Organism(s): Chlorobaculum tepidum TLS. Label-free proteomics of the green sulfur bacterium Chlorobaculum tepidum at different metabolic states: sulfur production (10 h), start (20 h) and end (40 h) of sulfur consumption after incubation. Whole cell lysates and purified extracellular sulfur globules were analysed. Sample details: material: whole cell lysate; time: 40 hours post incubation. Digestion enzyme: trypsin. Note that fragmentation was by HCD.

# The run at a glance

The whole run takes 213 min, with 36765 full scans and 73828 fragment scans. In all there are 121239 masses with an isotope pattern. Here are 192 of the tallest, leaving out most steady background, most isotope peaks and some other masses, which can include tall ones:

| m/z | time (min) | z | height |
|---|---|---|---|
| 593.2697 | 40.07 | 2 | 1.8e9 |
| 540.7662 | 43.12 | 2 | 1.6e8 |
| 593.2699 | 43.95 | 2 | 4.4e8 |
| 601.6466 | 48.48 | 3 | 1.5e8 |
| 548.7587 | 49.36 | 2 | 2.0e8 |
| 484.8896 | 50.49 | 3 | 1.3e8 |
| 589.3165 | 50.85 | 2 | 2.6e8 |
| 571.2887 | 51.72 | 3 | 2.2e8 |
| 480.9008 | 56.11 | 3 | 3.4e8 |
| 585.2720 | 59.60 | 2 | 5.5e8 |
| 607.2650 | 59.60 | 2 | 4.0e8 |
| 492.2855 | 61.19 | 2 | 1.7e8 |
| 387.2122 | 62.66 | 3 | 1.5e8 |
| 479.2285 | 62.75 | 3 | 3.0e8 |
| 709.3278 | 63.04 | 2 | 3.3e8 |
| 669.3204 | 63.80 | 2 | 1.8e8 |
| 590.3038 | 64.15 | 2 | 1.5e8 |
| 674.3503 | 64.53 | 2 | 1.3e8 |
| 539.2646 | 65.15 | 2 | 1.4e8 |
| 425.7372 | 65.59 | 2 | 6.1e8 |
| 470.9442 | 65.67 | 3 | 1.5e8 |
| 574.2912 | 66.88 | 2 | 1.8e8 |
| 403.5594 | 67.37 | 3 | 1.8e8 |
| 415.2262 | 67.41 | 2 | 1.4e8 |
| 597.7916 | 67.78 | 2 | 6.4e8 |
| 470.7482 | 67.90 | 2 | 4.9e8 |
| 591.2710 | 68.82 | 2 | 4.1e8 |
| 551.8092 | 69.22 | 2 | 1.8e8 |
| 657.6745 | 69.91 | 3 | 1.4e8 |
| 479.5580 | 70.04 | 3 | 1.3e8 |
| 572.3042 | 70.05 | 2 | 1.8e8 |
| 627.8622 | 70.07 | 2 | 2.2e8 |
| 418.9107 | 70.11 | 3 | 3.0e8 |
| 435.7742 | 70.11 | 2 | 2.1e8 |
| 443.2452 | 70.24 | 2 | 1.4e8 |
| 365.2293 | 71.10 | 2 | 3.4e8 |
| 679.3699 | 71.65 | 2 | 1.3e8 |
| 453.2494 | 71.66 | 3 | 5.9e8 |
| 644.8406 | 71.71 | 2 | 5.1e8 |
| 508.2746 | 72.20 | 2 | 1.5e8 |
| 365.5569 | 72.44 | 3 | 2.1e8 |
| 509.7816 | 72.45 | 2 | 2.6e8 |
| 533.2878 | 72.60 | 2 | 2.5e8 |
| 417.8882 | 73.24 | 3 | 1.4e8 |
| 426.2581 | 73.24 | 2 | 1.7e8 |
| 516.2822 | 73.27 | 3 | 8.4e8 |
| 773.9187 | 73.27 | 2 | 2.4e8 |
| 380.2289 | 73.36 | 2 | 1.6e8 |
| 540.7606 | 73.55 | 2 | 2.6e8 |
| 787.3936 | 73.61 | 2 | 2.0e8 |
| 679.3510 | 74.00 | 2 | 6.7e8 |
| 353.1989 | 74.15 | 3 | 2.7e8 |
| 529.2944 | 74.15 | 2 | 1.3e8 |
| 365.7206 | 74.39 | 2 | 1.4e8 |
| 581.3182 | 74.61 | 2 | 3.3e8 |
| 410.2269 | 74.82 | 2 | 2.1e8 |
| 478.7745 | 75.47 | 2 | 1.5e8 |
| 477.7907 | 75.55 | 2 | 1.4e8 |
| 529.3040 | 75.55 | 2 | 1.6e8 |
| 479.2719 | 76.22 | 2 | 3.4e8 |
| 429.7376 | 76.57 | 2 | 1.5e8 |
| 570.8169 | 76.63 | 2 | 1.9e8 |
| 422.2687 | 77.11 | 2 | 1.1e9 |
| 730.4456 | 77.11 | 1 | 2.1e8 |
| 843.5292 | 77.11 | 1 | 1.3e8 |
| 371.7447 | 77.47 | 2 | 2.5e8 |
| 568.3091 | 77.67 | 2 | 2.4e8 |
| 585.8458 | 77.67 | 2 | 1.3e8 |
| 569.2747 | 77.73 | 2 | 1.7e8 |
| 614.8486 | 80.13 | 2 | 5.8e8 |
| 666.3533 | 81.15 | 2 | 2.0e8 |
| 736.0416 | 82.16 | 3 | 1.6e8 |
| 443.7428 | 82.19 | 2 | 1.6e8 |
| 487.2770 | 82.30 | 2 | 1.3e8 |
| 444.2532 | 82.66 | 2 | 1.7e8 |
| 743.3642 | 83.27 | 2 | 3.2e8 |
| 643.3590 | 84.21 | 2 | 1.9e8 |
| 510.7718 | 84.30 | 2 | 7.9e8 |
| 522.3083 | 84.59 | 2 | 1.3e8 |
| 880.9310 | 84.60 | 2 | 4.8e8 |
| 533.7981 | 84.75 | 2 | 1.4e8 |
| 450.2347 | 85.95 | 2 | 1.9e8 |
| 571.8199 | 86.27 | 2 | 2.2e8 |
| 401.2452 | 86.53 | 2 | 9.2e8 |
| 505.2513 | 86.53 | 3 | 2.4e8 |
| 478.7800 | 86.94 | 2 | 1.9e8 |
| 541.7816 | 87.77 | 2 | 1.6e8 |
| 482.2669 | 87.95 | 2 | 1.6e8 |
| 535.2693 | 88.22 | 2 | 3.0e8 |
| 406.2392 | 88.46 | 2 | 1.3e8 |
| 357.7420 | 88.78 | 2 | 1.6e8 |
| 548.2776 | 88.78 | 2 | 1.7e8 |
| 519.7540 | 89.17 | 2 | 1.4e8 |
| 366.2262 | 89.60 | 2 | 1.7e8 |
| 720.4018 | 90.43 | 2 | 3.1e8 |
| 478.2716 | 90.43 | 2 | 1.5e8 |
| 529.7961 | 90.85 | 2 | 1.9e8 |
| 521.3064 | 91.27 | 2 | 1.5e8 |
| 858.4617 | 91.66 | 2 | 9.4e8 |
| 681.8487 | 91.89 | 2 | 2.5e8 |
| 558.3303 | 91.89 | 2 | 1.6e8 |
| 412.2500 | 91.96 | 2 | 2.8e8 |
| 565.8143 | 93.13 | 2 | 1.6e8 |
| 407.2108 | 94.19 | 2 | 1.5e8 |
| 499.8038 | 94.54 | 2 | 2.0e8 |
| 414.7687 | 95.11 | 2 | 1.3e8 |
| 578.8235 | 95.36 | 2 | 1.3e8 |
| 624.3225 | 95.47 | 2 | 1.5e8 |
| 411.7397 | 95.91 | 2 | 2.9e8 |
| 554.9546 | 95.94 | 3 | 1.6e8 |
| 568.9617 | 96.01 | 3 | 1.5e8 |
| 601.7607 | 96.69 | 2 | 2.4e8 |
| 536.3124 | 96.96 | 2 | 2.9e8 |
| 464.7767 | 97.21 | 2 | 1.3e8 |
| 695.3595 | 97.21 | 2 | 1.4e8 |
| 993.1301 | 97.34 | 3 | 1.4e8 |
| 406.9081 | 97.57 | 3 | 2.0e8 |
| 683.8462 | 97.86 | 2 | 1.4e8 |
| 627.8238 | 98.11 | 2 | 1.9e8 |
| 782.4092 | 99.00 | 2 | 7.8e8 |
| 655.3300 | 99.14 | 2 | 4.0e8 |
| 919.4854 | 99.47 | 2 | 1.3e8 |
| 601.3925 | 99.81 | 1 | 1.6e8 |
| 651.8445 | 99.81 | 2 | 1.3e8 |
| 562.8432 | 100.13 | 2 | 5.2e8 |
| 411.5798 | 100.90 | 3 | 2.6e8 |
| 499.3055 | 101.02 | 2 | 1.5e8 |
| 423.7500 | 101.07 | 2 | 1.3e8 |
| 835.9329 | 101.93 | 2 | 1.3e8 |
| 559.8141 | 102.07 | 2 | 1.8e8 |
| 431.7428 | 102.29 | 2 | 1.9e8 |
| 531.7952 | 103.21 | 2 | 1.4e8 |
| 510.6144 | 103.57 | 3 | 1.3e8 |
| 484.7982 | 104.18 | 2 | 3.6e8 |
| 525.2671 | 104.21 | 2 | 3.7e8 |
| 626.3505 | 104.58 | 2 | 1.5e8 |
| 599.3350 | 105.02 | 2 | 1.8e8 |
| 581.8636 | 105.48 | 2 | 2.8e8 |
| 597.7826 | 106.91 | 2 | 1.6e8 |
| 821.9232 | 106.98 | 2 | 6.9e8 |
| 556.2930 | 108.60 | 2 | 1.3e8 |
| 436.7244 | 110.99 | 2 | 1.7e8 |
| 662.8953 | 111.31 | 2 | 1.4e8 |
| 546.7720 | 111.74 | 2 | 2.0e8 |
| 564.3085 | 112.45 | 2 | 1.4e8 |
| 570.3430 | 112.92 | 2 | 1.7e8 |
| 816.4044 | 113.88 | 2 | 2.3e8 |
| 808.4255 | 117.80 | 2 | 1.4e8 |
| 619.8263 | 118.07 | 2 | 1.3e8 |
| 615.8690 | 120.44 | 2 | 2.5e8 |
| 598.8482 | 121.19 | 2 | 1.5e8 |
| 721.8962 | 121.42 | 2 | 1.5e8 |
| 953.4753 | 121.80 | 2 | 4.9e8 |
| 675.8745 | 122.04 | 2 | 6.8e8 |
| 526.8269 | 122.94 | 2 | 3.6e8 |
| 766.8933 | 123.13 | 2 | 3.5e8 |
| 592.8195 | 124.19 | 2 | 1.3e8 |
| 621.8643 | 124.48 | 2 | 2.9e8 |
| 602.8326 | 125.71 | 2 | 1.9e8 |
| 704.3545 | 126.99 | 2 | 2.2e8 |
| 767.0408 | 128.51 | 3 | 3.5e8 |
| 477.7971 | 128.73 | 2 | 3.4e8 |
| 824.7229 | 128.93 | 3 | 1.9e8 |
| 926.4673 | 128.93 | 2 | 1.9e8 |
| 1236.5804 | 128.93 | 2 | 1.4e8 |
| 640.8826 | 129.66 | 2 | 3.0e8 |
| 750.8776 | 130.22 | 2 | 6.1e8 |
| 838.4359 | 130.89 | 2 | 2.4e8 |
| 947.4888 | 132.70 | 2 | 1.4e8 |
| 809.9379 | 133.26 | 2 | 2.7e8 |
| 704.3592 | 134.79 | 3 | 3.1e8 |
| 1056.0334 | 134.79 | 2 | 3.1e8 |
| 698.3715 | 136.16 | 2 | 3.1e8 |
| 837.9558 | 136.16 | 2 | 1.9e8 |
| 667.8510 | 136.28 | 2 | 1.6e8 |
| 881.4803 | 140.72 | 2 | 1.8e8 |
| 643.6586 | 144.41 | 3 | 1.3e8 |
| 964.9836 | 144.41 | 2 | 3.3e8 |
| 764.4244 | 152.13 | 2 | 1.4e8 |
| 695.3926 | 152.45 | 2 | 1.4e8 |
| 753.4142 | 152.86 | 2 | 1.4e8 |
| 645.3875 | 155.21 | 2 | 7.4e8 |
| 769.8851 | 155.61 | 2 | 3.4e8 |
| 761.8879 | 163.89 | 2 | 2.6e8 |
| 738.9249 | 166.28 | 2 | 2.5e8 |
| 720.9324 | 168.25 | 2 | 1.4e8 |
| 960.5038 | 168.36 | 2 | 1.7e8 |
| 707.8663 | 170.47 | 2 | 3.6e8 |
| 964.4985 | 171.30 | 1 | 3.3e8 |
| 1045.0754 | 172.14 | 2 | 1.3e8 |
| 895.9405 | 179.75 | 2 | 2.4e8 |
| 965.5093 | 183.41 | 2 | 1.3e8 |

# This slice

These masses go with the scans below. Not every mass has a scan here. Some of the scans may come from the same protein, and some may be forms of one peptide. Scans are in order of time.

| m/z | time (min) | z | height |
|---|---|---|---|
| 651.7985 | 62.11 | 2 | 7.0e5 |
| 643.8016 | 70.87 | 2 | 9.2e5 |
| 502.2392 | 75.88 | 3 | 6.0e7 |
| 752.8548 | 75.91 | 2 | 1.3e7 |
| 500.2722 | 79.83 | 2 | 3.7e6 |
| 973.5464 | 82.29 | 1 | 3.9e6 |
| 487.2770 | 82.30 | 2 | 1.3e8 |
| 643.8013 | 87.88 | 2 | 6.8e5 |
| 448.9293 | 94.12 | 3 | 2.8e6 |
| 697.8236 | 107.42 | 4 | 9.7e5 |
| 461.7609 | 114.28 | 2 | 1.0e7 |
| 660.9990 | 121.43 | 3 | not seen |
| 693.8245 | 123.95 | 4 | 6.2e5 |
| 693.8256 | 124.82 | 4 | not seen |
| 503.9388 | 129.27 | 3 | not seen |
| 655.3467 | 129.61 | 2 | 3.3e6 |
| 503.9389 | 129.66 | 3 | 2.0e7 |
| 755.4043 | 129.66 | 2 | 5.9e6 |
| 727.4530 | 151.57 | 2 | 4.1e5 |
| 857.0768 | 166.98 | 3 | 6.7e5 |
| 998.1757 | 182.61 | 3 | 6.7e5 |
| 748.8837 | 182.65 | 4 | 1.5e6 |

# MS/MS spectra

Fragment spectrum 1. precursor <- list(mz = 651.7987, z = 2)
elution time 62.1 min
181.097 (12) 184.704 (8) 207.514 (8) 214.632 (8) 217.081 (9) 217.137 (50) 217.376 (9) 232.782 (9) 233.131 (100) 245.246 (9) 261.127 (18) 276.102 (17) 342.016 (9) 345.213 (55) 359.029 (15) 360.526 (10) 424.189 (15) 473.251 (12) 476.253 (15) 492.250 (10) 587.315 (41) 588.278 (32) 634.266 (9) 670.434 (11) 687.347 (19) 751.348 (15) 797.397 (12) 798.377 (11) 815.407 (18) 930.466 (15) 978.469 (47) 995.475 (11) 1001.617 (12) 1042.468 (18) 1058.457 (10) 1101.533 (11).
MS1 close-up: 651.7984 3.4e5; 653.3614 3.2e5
Marked peaks: {"345.21": "y(3)+", "476.25": "y(4)+", "751.35": "y(6)+", "1042.47": "y(8)+", "261.13": "b(2)+", "424.19": "b(3)+", "687.35": "y(6)-CH4SO+", "815.41": "y(7)-CH4SO+", "978.47": "y(8)-CH4SO+", "233.13": "a(2)+"}
Best candidate: M[Oxidation]IYQM[Oxidation]QMPTK, probability 0.85; or M[Oxidation]IYQMQM[Oxidation]PTK, probability 0.10

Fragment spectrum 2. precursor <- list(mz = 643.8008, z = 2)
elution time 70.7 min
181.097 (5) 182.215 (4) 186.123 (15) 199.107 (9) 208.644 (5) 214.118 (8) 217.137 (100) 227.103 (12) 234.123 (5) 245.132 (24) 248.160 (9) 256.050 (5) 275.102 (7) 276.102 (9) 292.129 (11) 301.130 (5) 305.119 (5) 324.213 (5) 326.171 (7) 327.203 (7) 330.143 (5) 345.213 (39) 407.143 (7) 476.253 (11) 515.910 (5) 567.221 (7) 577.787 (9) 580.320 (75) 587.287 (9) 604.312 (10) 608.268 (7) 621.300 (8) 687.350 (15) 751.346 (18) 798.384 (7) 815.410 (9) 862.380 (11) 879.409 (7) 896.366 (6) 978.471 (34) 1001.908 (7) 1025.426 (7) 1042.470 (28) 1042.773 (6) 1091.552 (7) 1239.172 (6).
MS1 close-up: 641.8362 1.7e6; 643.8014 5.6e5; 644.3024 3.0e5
Relative to scan 1, the neutral mass is about 16.00 Da lighter. Recurring here: that scan's y(3)+, y(4)+, y(6)+ and y(8)+. Shifted by that mass: scan 1's b(2)+ to 245.13.
Marked peaks: {"248.16": "y(2)+", "345.21": "y(3)+", "476.25": "y(4)+", "604.31": "y(5)+", "751.35": "y(6)+", "879.41": "y(7)+", "1042.47": "y(8)+", "245.13": "b(2)+", "327.20": "y(3)-H2O+", "587.29": "y(5)-NH3+", "687.35": "y(6)-CH4SO+", "815.41": "y(7)-CH4SO+", "862.38": "y(7)-NH3+", "978.47": "y(8)-CH4SO+", "1091.55": "y(9)-CH4SO+", "217.14": "a(2)+", "181.10": "internal PT-H2O", "199.11": "internal PT", "276.10": "internal QM[Oxidation]", "292.13": "internal YQ", "407.14": "internal M[Oxidation]QM", "567.22": "internal YQM[Oxidation]Q"}
Best candidate: MIYQM[Oxidation]QMPTK, probability 0.99

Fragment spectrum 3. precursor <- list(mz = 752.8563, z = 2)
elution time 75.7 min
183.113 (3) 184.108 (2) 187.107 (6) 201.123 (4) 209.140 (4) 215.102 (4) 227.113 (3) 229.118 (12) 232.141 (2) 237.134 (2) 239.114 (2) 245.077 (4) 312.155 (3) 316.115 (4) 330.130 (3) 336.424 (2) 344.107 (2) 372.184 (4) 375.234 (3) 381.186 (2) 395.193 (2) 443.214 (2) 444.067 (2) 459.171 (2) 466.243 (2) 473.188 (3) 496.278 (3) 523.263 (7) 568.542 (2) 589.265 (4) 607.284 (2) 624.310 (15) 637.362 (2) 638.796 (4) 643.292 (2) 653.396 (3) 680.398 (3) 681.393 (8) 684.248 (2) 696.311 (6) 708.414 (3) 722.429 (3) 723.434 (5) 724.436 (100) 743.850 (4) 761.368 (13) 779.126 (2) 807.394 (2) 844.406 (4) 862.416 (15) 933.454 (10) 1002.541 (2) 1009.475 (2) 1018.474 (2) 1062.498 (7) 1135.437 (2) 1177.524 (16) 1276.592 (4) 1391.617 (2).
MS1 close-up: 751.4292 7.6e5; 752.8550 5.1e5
Marked peaks: {"232.14": "y(2)+", "466.24": "y(4)+", "523.26": "y(5)+", "624.31": "y(6)+", "761.37": "y(7)+", "381.19": "y(7)++", "862.42": "y(8)+", "933.45": "y(9)+", "1062.50": "y(10)+", "1177.52": "y(11)+", "589.27": "y(11)++", "1276.59": "y(12)+", "638.80": "y(12)++", "1391.62": "y(13)+", "696.31": "y(13)++", "229.12": "b(2)+", "443.21": "b(4)+", "643.29": "b(6)+", "607.28": "y(6)-NH3+", "372.18": "y(7)-H2O++", "844.41": "y(8)-H2O+", "201.12": "a(2)+", "743.85": "prec-H2O++", "187.11": "internal DV-CO", "215.10": "internal DV", "239.11": "internal TH", "245.08": "internal DE", "316.12": "internal DEA", "330.13": "internal DVD", "459.17": "internal DVDE"}
Best candidate: IDVDEATHTGSFGR, probability 0.99

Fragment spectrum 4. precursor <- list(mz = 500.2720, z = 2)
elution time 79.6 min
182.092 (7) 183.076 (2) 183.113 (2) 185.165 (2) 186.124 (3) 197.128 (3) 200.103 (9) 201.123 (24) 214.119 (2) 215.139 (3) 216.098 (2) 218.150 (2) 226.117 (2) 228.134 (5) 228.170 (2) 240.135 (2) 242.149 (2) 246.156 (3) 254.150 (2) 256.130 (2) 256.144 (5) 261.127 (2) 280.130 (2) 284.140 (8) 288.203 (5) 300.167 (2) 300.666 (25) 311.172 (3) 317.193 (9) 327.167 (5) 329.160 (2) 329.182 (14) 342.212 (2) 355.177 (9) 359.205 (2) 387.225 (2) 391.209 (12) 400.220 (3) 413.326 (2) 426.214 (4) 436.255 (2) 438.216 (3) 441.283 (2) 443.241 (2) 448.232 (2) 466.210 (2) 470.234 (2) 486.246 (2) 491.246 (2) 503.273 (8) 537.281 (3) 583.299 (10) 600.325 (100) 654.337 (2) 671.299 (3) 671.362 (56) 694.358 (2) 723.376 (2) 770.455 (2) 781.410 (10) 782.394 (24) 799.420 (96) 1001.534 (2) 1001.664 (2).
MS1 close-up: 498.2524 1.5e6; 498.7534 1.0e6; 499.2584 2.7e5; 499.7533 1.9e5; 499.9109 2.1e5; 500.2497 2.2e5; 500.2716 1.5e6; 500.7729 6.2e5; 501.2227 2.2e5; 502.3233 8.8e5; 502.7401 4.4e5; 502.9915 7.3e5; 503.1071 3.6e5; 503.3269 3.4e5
Marked peaks: {"246.16": "y(2)+", "317.19": "y(3)+", "503.27": "y(4)+", "600.33": "y(5)+", "300.67": "y(5)++", "671.36": "y(6)+", "799.42": "y(7)+", "201.12": "b(2)+", "329.18": "b(3)+", "400.22": "b(4)+", "300.17": "y(3)-NH3+", "486.25": "y(4)-NH3+", "583.30": "y(5)-NH3+", "654.34": "y(6)-NH3+", "782.39": "y(7)-NH3+", "183.11": "b(2)-H2O+", "311.17": "b(3)-H2O+", "200.10": "internal QA", "228.13": "internal VQ", "256.14": "internal PW-CO", "284.14": "internal PW", "329.16": "internal WAA", "355.18": "internal APW", "426.21": "internal APWA"}
Best candidate: TVQAPWAAR, probability 0.99

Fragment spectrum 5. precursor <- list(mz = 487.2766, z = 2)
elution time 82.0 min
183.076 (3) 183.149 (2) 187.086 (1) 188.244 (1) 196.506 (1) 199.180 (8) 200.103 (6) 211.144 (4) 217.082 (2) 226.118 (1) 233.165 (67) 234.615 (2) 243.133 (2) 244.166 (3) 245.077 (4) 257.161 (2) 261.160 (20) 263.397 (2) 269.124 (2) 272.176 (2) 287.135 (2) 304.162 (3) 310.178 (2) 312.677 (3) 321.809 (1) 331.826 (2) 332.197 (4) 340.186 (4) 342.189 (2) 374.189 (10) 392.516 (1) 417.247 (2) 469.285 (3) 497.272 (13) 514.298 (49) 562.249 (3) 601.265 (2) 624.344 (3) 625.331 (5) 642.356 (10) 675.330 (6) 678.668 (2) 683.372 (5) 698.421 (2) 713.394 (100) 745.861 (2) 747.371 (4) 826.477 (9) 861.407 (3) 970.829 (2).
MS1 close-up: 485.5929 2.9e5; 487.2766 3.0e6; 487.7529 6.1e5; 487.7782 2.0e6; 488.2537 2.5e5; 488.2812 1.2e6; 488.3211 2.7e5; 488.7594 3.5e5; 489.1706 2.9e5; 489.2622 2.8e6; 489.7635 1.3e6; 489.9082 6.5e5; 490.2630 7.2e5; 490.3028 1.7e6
Marked peaks: {"304.16": "y(2)+", "417.25": "y(3)+", "514.30": "y(4)+", "642.36": "y(5)+", "713.39": "y(6)+", "826.48": "y(7)+", "261.16": "b(2)+", "332.20": "b(3)+", "287.14": "y(2)-NH3+", "497.27": "y(4)-NH3+", "624.34": "y(5)-H2O+", "625.33": "y(5)-NH3+", "312.68": "y(5)-H2O++", "233.17": "a(2)+", "183.15": "internal PL-CO", "200.10": "internal AQ", "211.14": "internal PL", "226.12": "internal QP", "243.13": "internal LE", "340.19": "internal PLE"}
Best candidate: FIAQPLER, probability 0.99

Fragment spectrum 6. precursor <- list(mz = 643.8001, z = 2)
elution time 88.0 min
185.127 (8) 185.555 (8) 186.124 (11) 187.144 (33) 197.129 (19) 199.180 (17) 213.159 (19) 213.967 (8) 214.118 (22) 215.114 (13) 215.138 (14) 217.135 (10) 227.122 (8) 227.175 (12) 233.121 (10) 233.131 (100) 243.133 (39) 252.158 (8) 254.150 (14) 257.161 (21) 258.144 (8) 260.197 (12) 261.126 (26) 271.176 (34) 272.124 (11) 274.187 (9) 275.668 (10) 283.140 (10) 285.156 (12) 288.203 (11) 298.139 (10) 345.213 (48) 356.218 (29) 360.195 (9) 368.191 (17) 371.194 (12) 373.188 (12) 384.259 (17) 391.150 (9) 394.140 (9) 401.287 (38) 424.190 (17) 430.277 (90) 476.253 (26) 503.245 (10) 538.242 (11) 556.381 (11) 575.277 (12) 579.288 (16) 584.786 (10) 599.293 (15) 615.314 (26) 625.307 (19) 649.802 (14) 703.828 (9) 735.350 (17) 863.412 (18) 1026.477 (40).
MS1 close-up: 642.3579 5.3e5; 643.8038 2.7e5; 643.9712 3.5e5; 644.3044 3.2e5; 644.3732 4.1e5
Compared with scan 1, the neutral mass is about 16.00 Da lighter. The peaks in common include scan 1's b(2)+, b(3)+, y(3)+ and y(4)+. Moved by the same mass: scan 1's y(6)+ to 735.35, y(8)+ to 1026.48.
Marked peaks: {"345.21": "y(3)+", "476.25": "y(4)+", "735.35": "y(6)+", "863.41": "y(7)+", "1026.48": "y(8)+", "261.13": "b(2)+", "424.19": "b(3)+", "197.13": "b(2)-CH4SO+", "233.13": "a(2)+"}
Best candidate: M[Oxidation]IYQMQMPTK, probability 0.99

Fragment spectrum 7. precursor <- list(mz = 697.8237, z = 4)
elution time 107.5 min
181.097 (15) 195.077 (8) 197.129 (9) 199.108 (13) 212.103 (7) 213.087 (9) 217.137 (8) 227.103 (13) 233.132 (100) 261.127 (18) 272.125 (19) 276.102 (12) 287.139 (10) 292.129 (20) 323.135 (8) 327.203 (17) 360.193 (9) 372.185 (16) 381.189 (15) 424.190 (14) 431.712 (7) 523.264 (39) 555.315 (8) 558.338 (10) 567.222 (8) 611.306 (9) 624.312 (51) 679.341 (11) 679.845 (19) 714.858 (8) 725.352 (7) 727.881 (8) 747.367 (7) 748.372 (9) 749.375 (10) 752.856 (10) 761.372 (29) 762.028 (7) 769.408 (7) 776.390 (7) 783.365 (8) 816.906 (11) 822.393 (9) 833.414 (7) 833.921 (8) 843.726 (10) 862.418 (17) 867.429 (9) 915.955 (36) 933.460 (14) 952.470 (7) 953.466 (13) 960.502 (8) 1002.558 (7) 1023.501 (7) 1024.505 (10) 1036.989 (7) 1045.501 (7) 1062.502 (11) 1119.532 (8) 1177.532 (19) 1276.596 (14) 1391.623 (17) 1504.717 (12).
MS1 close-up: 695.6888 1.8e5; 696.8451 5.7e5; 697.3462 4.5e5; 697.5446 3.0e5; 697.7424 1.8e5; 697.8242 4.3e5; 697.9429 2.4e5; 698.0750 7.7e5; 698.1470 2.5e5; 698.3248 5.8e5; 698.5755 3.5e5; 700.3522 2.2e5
Against scan 3, this peptide measures about 1283.57 Da heavier. The peaks in common include scan 3's y(7)+, y(7)++, y(8)+, y(9)+, y(10)+, y(11)+, y(12)+ and y(13)+.
Marked peaks: {"523.26": "y(5)+", "624.31": "y(6)+", "761.37": "y(7)+", "381.19": "y(7)++", "862.42": "y(8)+", "431.71": "y(8)++", "933.46": "y(9)+", "1062.50": "y(10)+", "1177.53": "y(11)+", "1276.60": "y(12)+", "1391.62": "y(13)+", "1504.72": "y(14)+", "752.86": "y(14)++", "816.91": "y(15)++", "867.43": "y(16)++", "915.96": "y(17)++", "1045.50": "y(19)++", "261.13": "b(2)+", "424.19": "b(3)+", "372.19": "y(7)-H2O++", "1036.99": "y(19)-NH3++", "197.13": "b(2)-CH4SO+", "360.19": "b(3)-CH4SO+", "233.13": "a(2)+", "181.10": "internal PT-H2O", "199.11": "internal PT", "276.10": "internal QM[Oxidation]", "292.13": "internal YQ", "327.20": "internal PTK", "555.32": "internal PTKID", "567.22": "internal YQM[Oxidation]Q"}
Best candidate: M[Oxidation]IYQM[Oxidation]QMPTKIDVDEATHTGSFGR, probability 0.80; or M[Oxidation]IYQMQM[Oxidation]PTKIDVDEATHTGSFGR, probability 0.20

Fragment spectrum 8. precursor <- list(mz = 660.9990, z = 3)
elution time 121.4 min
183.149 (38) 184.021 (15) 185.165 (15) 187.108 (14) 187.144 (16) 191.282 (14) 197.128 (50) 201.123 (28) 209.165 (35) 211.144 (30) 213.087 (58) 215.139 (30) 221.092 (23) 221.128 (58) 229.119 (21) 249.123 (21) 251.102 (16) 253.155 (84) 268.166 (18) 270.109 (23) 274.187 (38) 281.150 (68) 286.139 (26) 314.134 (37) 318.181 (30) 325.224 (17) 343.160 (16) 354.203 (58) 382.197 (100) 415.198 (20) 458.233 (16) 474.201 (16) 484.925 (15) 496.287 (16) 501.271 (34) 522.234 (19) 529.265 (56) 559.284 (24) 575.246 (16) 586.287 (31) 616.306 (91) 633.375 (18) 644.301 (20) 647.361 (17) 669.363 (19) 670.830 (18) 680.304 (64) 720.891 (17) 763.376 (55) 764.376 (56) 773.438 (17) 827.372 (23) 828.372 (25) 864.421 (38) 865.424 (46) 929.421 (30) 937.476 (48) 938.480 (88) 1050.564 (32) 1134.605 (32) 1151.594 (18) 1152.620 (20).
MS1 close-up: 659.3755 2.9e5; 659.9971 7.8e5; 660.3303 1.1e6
Marked peaks: -
Best candidate: no peptide assigned
Seems to contain ions of: KPVASYYGALTFGTEAM[Oxidation]R, charge 3, m/z 660.00; its peaks: b(3)+ 325.22, y(4)+ 522.23, y(6)+ 680.30, y(7)+ 827.37, b(9)+ 937.48, b(10)+ 1050.56

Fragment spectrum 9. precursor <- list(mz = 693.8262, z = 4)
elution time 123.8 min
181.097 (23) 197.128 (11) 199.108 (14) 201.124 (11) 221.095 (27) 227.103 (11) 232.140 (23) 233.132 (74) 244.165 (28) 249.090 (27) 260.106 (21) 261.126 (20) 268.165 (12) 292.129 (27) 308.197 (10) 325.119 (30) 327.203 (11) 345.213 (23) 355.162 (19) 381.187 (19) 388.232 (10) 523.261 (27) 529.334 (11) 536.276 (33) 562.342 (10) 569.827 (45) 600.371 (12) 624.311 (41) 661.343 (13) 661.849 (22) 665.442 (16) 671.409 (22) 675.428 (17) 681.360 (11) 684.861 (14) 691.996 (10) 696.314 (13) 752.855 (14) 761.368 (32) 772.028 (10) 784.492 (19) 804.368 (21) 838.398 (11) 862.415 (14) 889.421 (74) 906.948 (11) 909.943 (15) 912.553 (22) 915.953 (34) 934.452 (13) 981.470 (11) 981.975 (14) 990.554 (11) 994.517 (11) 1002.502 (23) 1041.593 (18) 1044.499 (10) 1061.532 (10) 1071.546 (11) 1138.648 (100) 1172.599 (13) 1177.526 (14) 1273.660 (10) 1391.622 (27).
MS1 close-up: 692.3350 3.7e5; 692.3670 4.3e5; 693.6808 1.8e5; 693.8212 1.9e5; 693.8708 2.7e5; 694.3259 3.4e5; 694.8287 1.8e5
Relative to scan 3, this peptide measures about 1267.58 Da heavier. Recurring here: that scan's y(5)+, y(6)+, y(7)+, y(7)++, y(8)+, y(11)+, y(13)+ and y(13)++.
Marked peaks: {"232.14": "y(2)+", "523.26": "y(5)+", "624.31": "y(6)+", "761.37": "y(7)+", "381.19": "y(7)++", "862.42": "y(8)+", "1177.53": "y(11)+", "1391.62": "y(13)+", "696.31": "y(13)++", "752.86": "y(14)++", "915.95": "y(17)++", "981.47": "y(18)++", "261.13": "b(2)+", "906.95": "y(17)-H2O++", "197.13": "b(2)-CH4SO+", "233.13": "a(2)+", "292.13": "internal GSF", "327.20": "internal PTK", "981.98": "y(18)++ 13C"}
Best candidate: M[Oxidation]IYQMQMPTKIDVDEATHTGSFGR, probability 0.85; or MIYQM[Oxidation]QMPTKIDVDEATHTGSFGR, probability 0.05
Probable co-eluting peptide: M[Oxidation]TPEQLAAAITPK, charge 2, m/z 693.87; its peaks: y(2)+ 244.17, b(2)+ 249.09, y(3)+ 345.21, y(5)+ 529.33, y(6)+ 600.37, y(7)+ 671.41, y(8)+ 784.49, y(9)+ 912.55, y(10)+ 1041.59, y(11)+ 1138.65

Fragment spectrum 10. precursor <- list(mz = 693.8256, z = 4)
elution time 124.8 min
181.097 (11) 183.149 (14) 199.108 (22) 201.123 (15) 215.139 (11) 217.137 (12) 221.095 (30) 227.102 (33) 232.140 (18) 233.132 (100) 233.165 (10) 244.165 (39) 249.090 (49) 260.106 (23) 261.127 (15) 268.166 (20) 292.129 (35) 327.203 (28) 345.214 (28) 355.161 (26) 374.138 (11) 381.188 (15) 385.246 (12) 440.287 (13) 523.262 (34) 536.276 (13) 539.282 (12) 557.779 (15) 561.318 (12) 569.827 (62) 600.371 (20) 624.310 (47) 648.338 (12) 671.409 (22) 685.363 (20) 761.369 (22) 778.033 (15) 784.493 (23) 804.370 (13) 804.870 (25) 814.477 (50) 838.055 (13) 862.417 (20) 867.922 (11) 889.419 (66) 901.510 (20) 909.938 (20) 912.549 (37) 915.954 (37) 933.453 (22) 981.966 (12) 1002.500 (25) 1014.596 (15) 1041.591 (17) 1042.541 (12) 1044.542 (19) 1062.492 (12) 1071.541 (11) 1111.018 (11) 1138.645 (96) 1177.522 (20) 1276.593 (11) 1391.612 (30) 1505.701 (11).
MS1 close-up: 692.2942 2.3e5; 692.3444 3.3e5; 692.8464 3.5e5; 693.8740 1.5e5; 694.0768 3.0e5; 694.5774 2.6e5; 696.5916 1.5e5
The same precursor as scan 9. Recurring here: that scan's y(5)+, y(6)+, y(7)+, y(7)++, y(8)+, y(11)+, y(13)+ and y(17)++.
Marked peaks: {"232.14": "y(2)+", "523.26": "y(5)+", "624.31": "y(6)+", "761.37": "y(7)+", "381.19": "y(7)++", "862.42": "y(8)+", "933.45": "y(9)+", "1062.49": "y(10)+", "1177.52": "y(11)+", "1276.59": "y(12)+", "1391.61": "y(13)+", "915.95": "y(17)++", "1111.02": "y(20)++", "838.06": "y(22)+++", "261.13": "b(2)+", "233.13": "a(2)+", "292.13": "internal GSF", "327.20": "internal PTK", "440.29": "internal PTKI"}
Best candidate: M[Oxidation]IYQMQMPTKIDVDEATHTGSFGR, probability 0.95
Probable co-eluting peptide: M[Oxidation]TPEQLAAAITPK, charge 2, m/z 693.87; its peaks: y(2)+ 244.17, b(2)+ 249.09, y(3)+ 345.21, y(6)+ 600.37, y(7)+ 671.41, y(8)+ 784.49, y(9)+ 912.55, y(10)+ 1041.59, y(11)+ 1138.65

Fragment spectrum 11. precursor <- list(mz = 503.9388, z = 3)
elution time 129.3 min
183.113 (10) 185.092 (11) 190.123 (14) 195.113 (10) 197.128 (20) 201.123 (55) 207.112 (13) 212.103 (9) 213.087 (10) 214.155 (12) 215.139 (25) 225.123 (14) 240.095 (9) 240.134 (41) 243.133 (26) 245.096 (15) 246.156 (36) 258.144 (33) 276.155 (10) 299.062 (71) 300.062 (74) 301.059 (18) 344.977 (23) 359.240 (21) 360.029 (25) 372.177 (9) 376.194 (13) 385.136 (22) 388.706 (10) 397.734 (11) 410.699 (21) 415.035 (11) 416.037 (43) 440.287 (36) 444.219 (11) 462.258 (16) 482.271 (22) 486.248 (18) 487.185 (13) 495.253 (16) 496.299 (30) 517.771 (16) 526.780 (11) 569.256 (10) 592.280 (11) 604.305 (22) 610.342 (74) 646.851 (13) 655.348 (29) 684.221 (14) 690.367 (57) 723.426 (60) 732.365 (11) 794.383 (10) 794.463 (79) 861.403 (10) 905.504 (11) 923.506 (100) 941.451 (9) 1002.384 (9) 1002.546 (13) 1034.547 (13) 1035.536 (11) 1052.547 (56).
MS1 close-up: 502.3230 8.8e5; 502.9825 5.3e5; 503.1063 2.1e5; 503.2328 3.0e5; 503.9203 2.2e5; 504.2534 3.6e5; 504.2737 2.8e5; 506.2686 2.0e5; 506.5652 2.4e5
Marked peaks: {"246.16": "y(2)+", "359.24": "y(3)+", "496.30": "y(4)+", "610.34": "y(5)+", "723.43": "y(6)+", "794.46": "y(7)+", "397.73": "y(7)++", "923.51": "y(8)+", "462.26": "y(8)++", "1052.55": "y(9)+", "526.78": "y(9)++", "655.35": "y(12)++", "201.12": "b(2)+", "258.14": "b(3)+", "1034.55": "y(9)-H2O+", "517.77": "y(9)-H2O++", "183.11": "b(2)-H2O+", "240.13": "b(3)-H2O+", "215.14": "internal LE-CO", "225.12": "internal LE-H2O", "243.13": "internal LE", "372.18": "internal LEE"}
Best candidate: TVGSLEEALNHIAR, probability 0.99

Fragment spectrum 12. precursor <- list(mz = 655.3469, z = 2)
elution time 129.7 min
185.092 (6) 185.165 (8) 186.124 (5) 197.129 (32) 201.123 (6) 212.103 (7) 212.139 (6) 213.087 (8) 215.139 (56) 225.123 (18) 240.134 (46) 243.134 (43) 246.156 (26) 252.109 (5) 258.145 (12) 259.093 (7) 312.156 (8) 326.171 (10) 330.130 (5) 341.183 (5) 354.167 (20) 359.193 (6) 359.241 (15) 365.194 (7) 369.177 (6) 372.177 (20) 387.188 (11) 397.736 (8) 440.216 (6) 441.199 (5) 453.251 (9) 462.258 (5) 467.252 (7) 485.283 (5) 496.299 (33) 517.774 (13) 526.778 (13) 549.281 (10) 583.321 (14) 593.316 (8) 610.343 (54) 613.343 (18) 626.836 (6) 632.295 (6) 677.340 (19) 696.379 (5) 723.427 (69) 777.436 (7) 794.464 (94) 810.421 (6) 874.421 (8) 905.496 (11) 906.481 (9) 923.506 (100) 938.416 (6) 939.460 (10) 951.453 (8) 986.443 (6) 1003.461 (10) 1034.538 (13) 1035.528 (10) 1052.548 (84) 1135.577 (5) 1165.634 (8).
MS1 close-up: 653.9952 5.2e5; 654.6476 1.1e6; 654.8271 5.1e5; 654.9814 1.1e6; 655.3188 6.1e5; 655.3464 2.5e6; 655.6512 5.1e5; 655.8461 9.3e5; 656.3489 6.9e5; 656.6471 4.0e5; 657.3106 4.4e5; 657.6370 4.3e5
Relative to scan 11, the neutral mass is about 200.12 Da lighter. The peaks in common include that scan's y(5)+, y(6)+, y(7)+, y(7)++, y(8)+, y(8)++, y(9)+ and y(9)++.
Marked peaks: {"246.16": "y(2)+", "359.24": "y(3)+", "496.30": "y(4)+", "610.34": "y(5)+", "723.43": "y(6)+", "794.46": "y(7)+", "397.74": "y(7)++", "923.51": "y(8)+", "462.26": "y(8)++", "1052.55": "y(9)+", "526.78": "y(9)++", "1165.63": "y(10)+", "583.32": "y(10)++", "626.84": "y(11)++", "258.15": "b(3)+", "387.19": "b(4)+", "951.45": "b(9)+", "1135.58": "b(11)+", "593.32": "y(5)-NH3+", "777.44": "y(7)-NH3+", "905.50": "y(8)-H2O+", "906.48": "y(8)-NH3+", "453.25": "y(8)-H2O++", "1034.54": "y(9)-H2O+", "1035.53": "y(9)-NH3+", "517.77": "y(9)-H2O++", "240.13": "b(3)-H2O+", "369.18": "b(4)-H2O+", "359.19": "a(4)+", "201.12": "internal SL", "215.14": "internal LE-CO", "225.12": "internal LE-H2O", "243.13": "internal LE", "252.11": "internal NH", "259.09": "internal EE", "330.13": "internal EEA", "354.17": "internal LEE-H2O", "365.19": "internal LNH", "372.18": "internal LEE"}
Best candidate: GSLEEALNHIAR, probability 0.99

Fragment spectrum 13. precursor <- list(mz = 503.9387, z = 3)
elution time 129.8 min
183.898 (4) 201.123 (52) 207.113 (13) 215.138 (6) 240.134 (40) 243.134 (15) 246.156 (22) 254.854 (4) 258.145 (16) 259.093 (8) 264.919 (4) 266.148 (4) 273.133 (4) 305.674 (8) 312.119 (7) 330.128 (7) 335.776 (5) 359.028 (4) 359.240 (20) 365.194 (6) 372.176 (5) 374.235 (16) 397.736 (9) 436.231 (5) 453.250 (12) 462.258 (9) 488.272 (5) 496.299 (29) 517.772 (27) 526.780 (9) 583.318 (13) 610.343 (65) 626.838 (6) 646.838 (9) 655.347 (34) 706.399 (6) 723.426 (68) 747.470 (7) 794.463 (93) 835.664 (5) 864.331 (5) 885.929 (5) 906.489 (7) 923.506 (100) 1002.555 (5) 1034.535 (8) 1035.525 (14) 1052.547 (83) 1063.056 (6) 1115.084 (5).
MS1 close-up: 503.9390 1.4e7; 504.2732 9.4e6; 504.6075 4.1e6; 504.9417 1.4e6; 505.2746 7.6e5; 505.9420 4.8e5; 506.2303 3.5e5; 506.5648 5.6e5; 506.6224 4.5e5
Same precursor as scan 11. Shared peaks include scan 11's y(6)+, y(7)+, y(7)++, y(8)+, y(8)++, y(9)+, y(9)++ and y(12)++.
Marked peaks: {"246.16": "y(2)+", "359.24": "y(3)+", "496.30": "y(4)+", "610.34": "y(5)+", "305.67": "y(5)++", "723.43": "y(6)+", "794.46": "y(7)+", "397.74": "y(7)++", "923.51": "y(8)+", "462.26": "y(8)++", "1052.55": "y(9)+", "526.78": "y(9)++", "583.32": "y(10)++", "626.84": "y(11)++", "655.35": "y(12)++", "201.12": "b(2)+", "258.15": "b(3)+", "706.40": "y(6)-NH3+", "453.25": "y(8)-H2O++", "1034.54": "y(9)-H2O+", "1035.53": "y(9)-NH3+", "517.77": "y(9)-H2O++", "646.84": "y(12)-NH3++", "240.13": "b(3)-H2O+", "215.14": "internal LE-CO", "243.13": "internal LE", "259.09": "internal EE", "312.12": "internal EEA-H2O", "330.13": "internal EEA", "365.19": "internal LNH", "372.18": "internal LEE", "436.23": "internal ALNH"}
Best candidate: TVGSLEEALNHIAR, probability 0.99

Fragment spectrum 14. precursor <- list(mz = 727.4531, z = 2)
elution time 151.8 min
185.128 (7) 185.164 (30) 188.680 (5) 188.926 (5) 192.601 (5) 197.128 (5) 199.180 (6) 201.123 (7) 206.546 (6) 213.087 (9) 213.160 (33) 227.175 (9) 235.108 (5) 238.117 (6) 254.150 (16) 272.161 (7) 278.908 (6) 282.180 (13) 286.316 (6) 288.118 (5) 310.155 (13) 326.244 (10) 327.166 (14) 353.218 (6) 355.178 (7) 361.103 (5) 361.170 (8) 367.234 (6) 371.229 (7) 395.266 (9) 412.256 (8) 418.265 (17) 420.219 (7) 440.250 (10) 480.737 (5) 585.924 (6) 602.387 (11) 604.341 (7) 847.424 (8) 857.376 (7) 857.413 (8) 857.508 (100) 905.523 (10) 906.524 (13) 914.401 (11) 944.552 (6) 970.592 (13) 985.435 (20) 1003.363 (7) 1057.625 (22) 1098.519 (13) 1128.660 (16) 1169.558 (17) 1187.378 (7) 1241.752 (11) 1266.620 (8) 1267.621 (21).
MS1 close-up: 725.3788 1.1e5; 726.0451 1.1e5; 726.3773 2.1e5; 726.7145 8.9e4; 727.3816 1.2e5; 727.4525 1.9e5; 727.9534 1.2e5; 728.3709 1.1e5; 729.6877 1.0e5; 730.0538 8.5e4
Marked peaks: {"418.27": "y(4)+", "602.39": "y(6)+", "857.51": "y(9)+", "970.59": "y(10)+", "1057.63": "y(11)+", "1128.66": "y(12)+", "1241.75": "y(13)+", "213.16": "b(2)+", "326.24": "b(3)+", "185.16": "a(2)+", "254.15": "internal LAS-H2O", "272.16": "internal LAS", "327.17": "internal PGTA", "440.25": "internal PGTAI"}
Best candidate: VLLASLPGTAITGIK, probability 0.99

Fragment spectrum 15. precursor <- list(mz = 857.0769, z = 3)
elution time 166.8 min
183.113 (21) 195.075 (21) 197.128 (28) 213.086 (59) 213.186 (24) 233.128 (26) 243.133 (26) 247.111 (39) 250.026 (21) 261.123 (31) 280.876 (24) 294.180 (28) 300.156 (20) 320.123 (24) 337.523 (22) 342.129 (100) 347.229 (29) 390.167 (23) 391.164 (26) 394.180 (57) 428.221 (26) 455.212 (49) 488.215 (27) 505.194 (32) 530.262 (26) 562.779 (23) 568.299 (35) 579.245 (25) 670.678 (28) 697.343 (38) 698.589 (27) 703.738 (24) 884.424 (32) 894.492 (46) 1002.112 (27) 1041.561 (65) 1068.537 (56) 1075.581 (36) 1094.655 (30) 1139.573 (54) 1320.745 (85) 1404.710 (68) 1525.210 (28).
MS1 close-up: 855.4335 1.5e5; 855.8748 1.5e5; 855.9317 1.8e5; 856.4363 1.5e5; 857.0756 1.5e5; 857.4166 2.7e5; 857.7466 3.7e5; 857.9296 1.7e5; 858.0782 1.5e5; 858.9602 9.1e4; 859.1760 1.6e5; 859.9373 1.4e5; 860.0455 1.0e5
Marked peaks: {"347.23": "y(3)+", "894.49": "y(8)+", "1041.56": "y(9)+", "1404.71": "y(12)+", "261.12": "b(2)+", "505.19": "b(4)+", "233.13": "a(2)+"}
Best candidate: YPDELLEM[Oxidation]ASPEHFGTEFLSLK, probability 0.90

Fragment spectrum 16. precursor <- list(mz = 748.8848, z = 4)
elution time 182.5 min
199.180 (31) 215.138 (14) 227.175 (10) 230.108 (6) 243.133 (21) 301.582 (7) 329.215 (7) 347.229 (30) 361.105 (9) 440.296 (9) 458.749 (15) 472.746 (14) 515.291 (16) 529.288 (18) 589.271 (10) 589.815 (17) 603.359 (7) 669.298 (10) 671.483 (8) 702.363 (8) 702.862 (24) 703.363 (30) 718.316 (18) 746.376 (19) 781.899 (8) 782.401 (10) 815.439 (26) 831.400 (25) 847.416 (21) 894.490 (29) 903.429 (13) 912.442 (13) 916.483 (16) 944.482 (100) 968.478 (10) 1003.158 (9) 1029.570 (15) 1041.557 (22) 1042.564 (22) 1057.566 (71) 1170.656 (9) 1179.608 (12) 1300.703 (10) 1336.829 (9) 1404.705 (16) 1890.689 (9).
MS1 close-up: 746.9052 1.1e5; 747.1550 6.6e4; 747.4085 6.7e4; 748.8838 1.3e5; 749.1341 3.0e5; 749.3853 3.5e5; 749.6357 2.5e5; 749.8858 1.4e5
Against scan 15, this peptide measures about 423.30 Da heavier. The peaks in common include scan 15's y(3)+, y(8)+, y(9)+ and y(12)+.
Marked peaks: {"347.23": "y(3)+", "894.49": "y(8)+", "1041.56": "y(9)+", "589.82": "y(10)++", "1404.71": "y(12)+", "702.86": "y(12)++", "746.38": "y(13)++", "781.90": "y(14)++", "847.42": "y(15)++", "968.48": "y(17)++", "227.18": "b(2)+", "440.30": "b(4)+", "603.36": "b(5)+", "815.44": "b(7)+", "944.48": "b(8)+", "472.75": "b(8)++", "1057.57": "b(9)+", "529.29": "b(9)++", "1170.66": "b(10)+", "329.22": "y(3)-H2O+", "903.43": "y(16)-NH3++", "199.18": "a(2)+", "916.48": "a(8)+", "1029.57": "a(9)+", "215.14": "internal EL-CO", "243.13": "internal EL", "669.30": "internal PEHFGT", "703.36": "y(12)++ 13C", "782.40": "y(14)++ 13C", "1042.56": "y(9)+ 13C"}
Best candidate: LLGRYPDELLEMASPEHFGTEFLSLK, probability 0.99

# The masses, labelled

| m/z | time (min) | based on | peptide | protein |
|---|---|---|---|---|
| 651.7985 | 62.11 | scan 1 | M[Oxidation]IYQM[Oxidation]QMPTK (site uncertain) | rpoA |
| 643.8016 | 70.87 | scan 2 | MIYQM[Oxidation]QMPTK | rpoA |
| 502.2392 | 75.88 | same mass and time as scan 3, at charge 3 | IDVDEATHTGSFGR | rpoA |
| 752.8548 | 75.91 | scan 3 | IDVDEATHTGSFGR | rpoA |
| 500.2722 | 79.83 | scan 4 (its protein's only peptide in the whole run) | TVQAPWAAR | Transposase (Q8K5E6) (rests on one peptide) |
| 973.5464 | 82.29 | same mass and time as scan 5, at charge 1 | FIAQPLER | rpoA |
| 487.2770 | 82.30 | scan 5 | FIAQPLER | rpoA |
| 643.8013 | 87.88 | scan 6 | M[Oxidation]IYQMQMPTK | rpoA |
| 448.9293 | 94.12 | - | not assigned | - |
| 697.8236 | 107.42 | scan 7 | M[Oxidation]IYQM[Oxidation]QMPTKIDVDEATHTGSFGR (site uncertain) | rpoA |
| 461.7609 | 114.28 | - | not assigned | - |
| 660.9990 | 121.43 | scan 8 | not assigned | - |
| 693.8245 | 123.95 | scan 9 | M[Oxidation]IYQMQMPTKIDVDEATHTGSFGR (site uncertain) | rpoA |
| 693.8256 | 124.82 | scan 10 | M[Oxidation]IYQMQMPTKIDVDEATHTGSFGR | rpoA |
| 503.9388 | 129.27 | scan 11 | TVGSLEEALNHIAR | proA |
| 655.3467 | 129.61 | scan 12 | GSLEEALNHIAR | proA |
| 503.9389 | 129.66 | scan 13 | TVGSLEEALNHIAR | proA |
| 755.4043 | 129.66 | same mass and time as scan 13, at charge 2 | TVGSLEEALNHIAR | proA |
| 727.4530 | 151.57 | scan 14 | VLLASLPGTAITGIK | rpoA |
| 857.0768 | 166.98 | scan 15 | YPDELLEM[Oxidation]ASPEHFGTEFLSLK | proA |
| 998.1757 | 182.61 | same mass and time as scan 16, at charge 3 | LLGRYPDELLEMASPEHFGTEFLSLK | proA |
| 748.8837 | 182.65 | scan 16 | LLGRYPDELLEMASPEHFGTEFLSLK | proA |

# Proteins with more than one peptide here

- Scans 1, 2, 3, 5, 6, 7, 9, 10 and 14: 5 peptides of DNA-directed RNA polymerase subunit alpha (rpoA, Q8KAJ8). These scans cover residues 1-32 and 45-59 of its 328 residues.
- Scans 11, 12, 13, 15 and 16: 4 peptides of Gamma-glutamyl phosphate reductase (proA, Q8KCE9). These scans cover residues 294-319 and 324-337 of its 420 residues.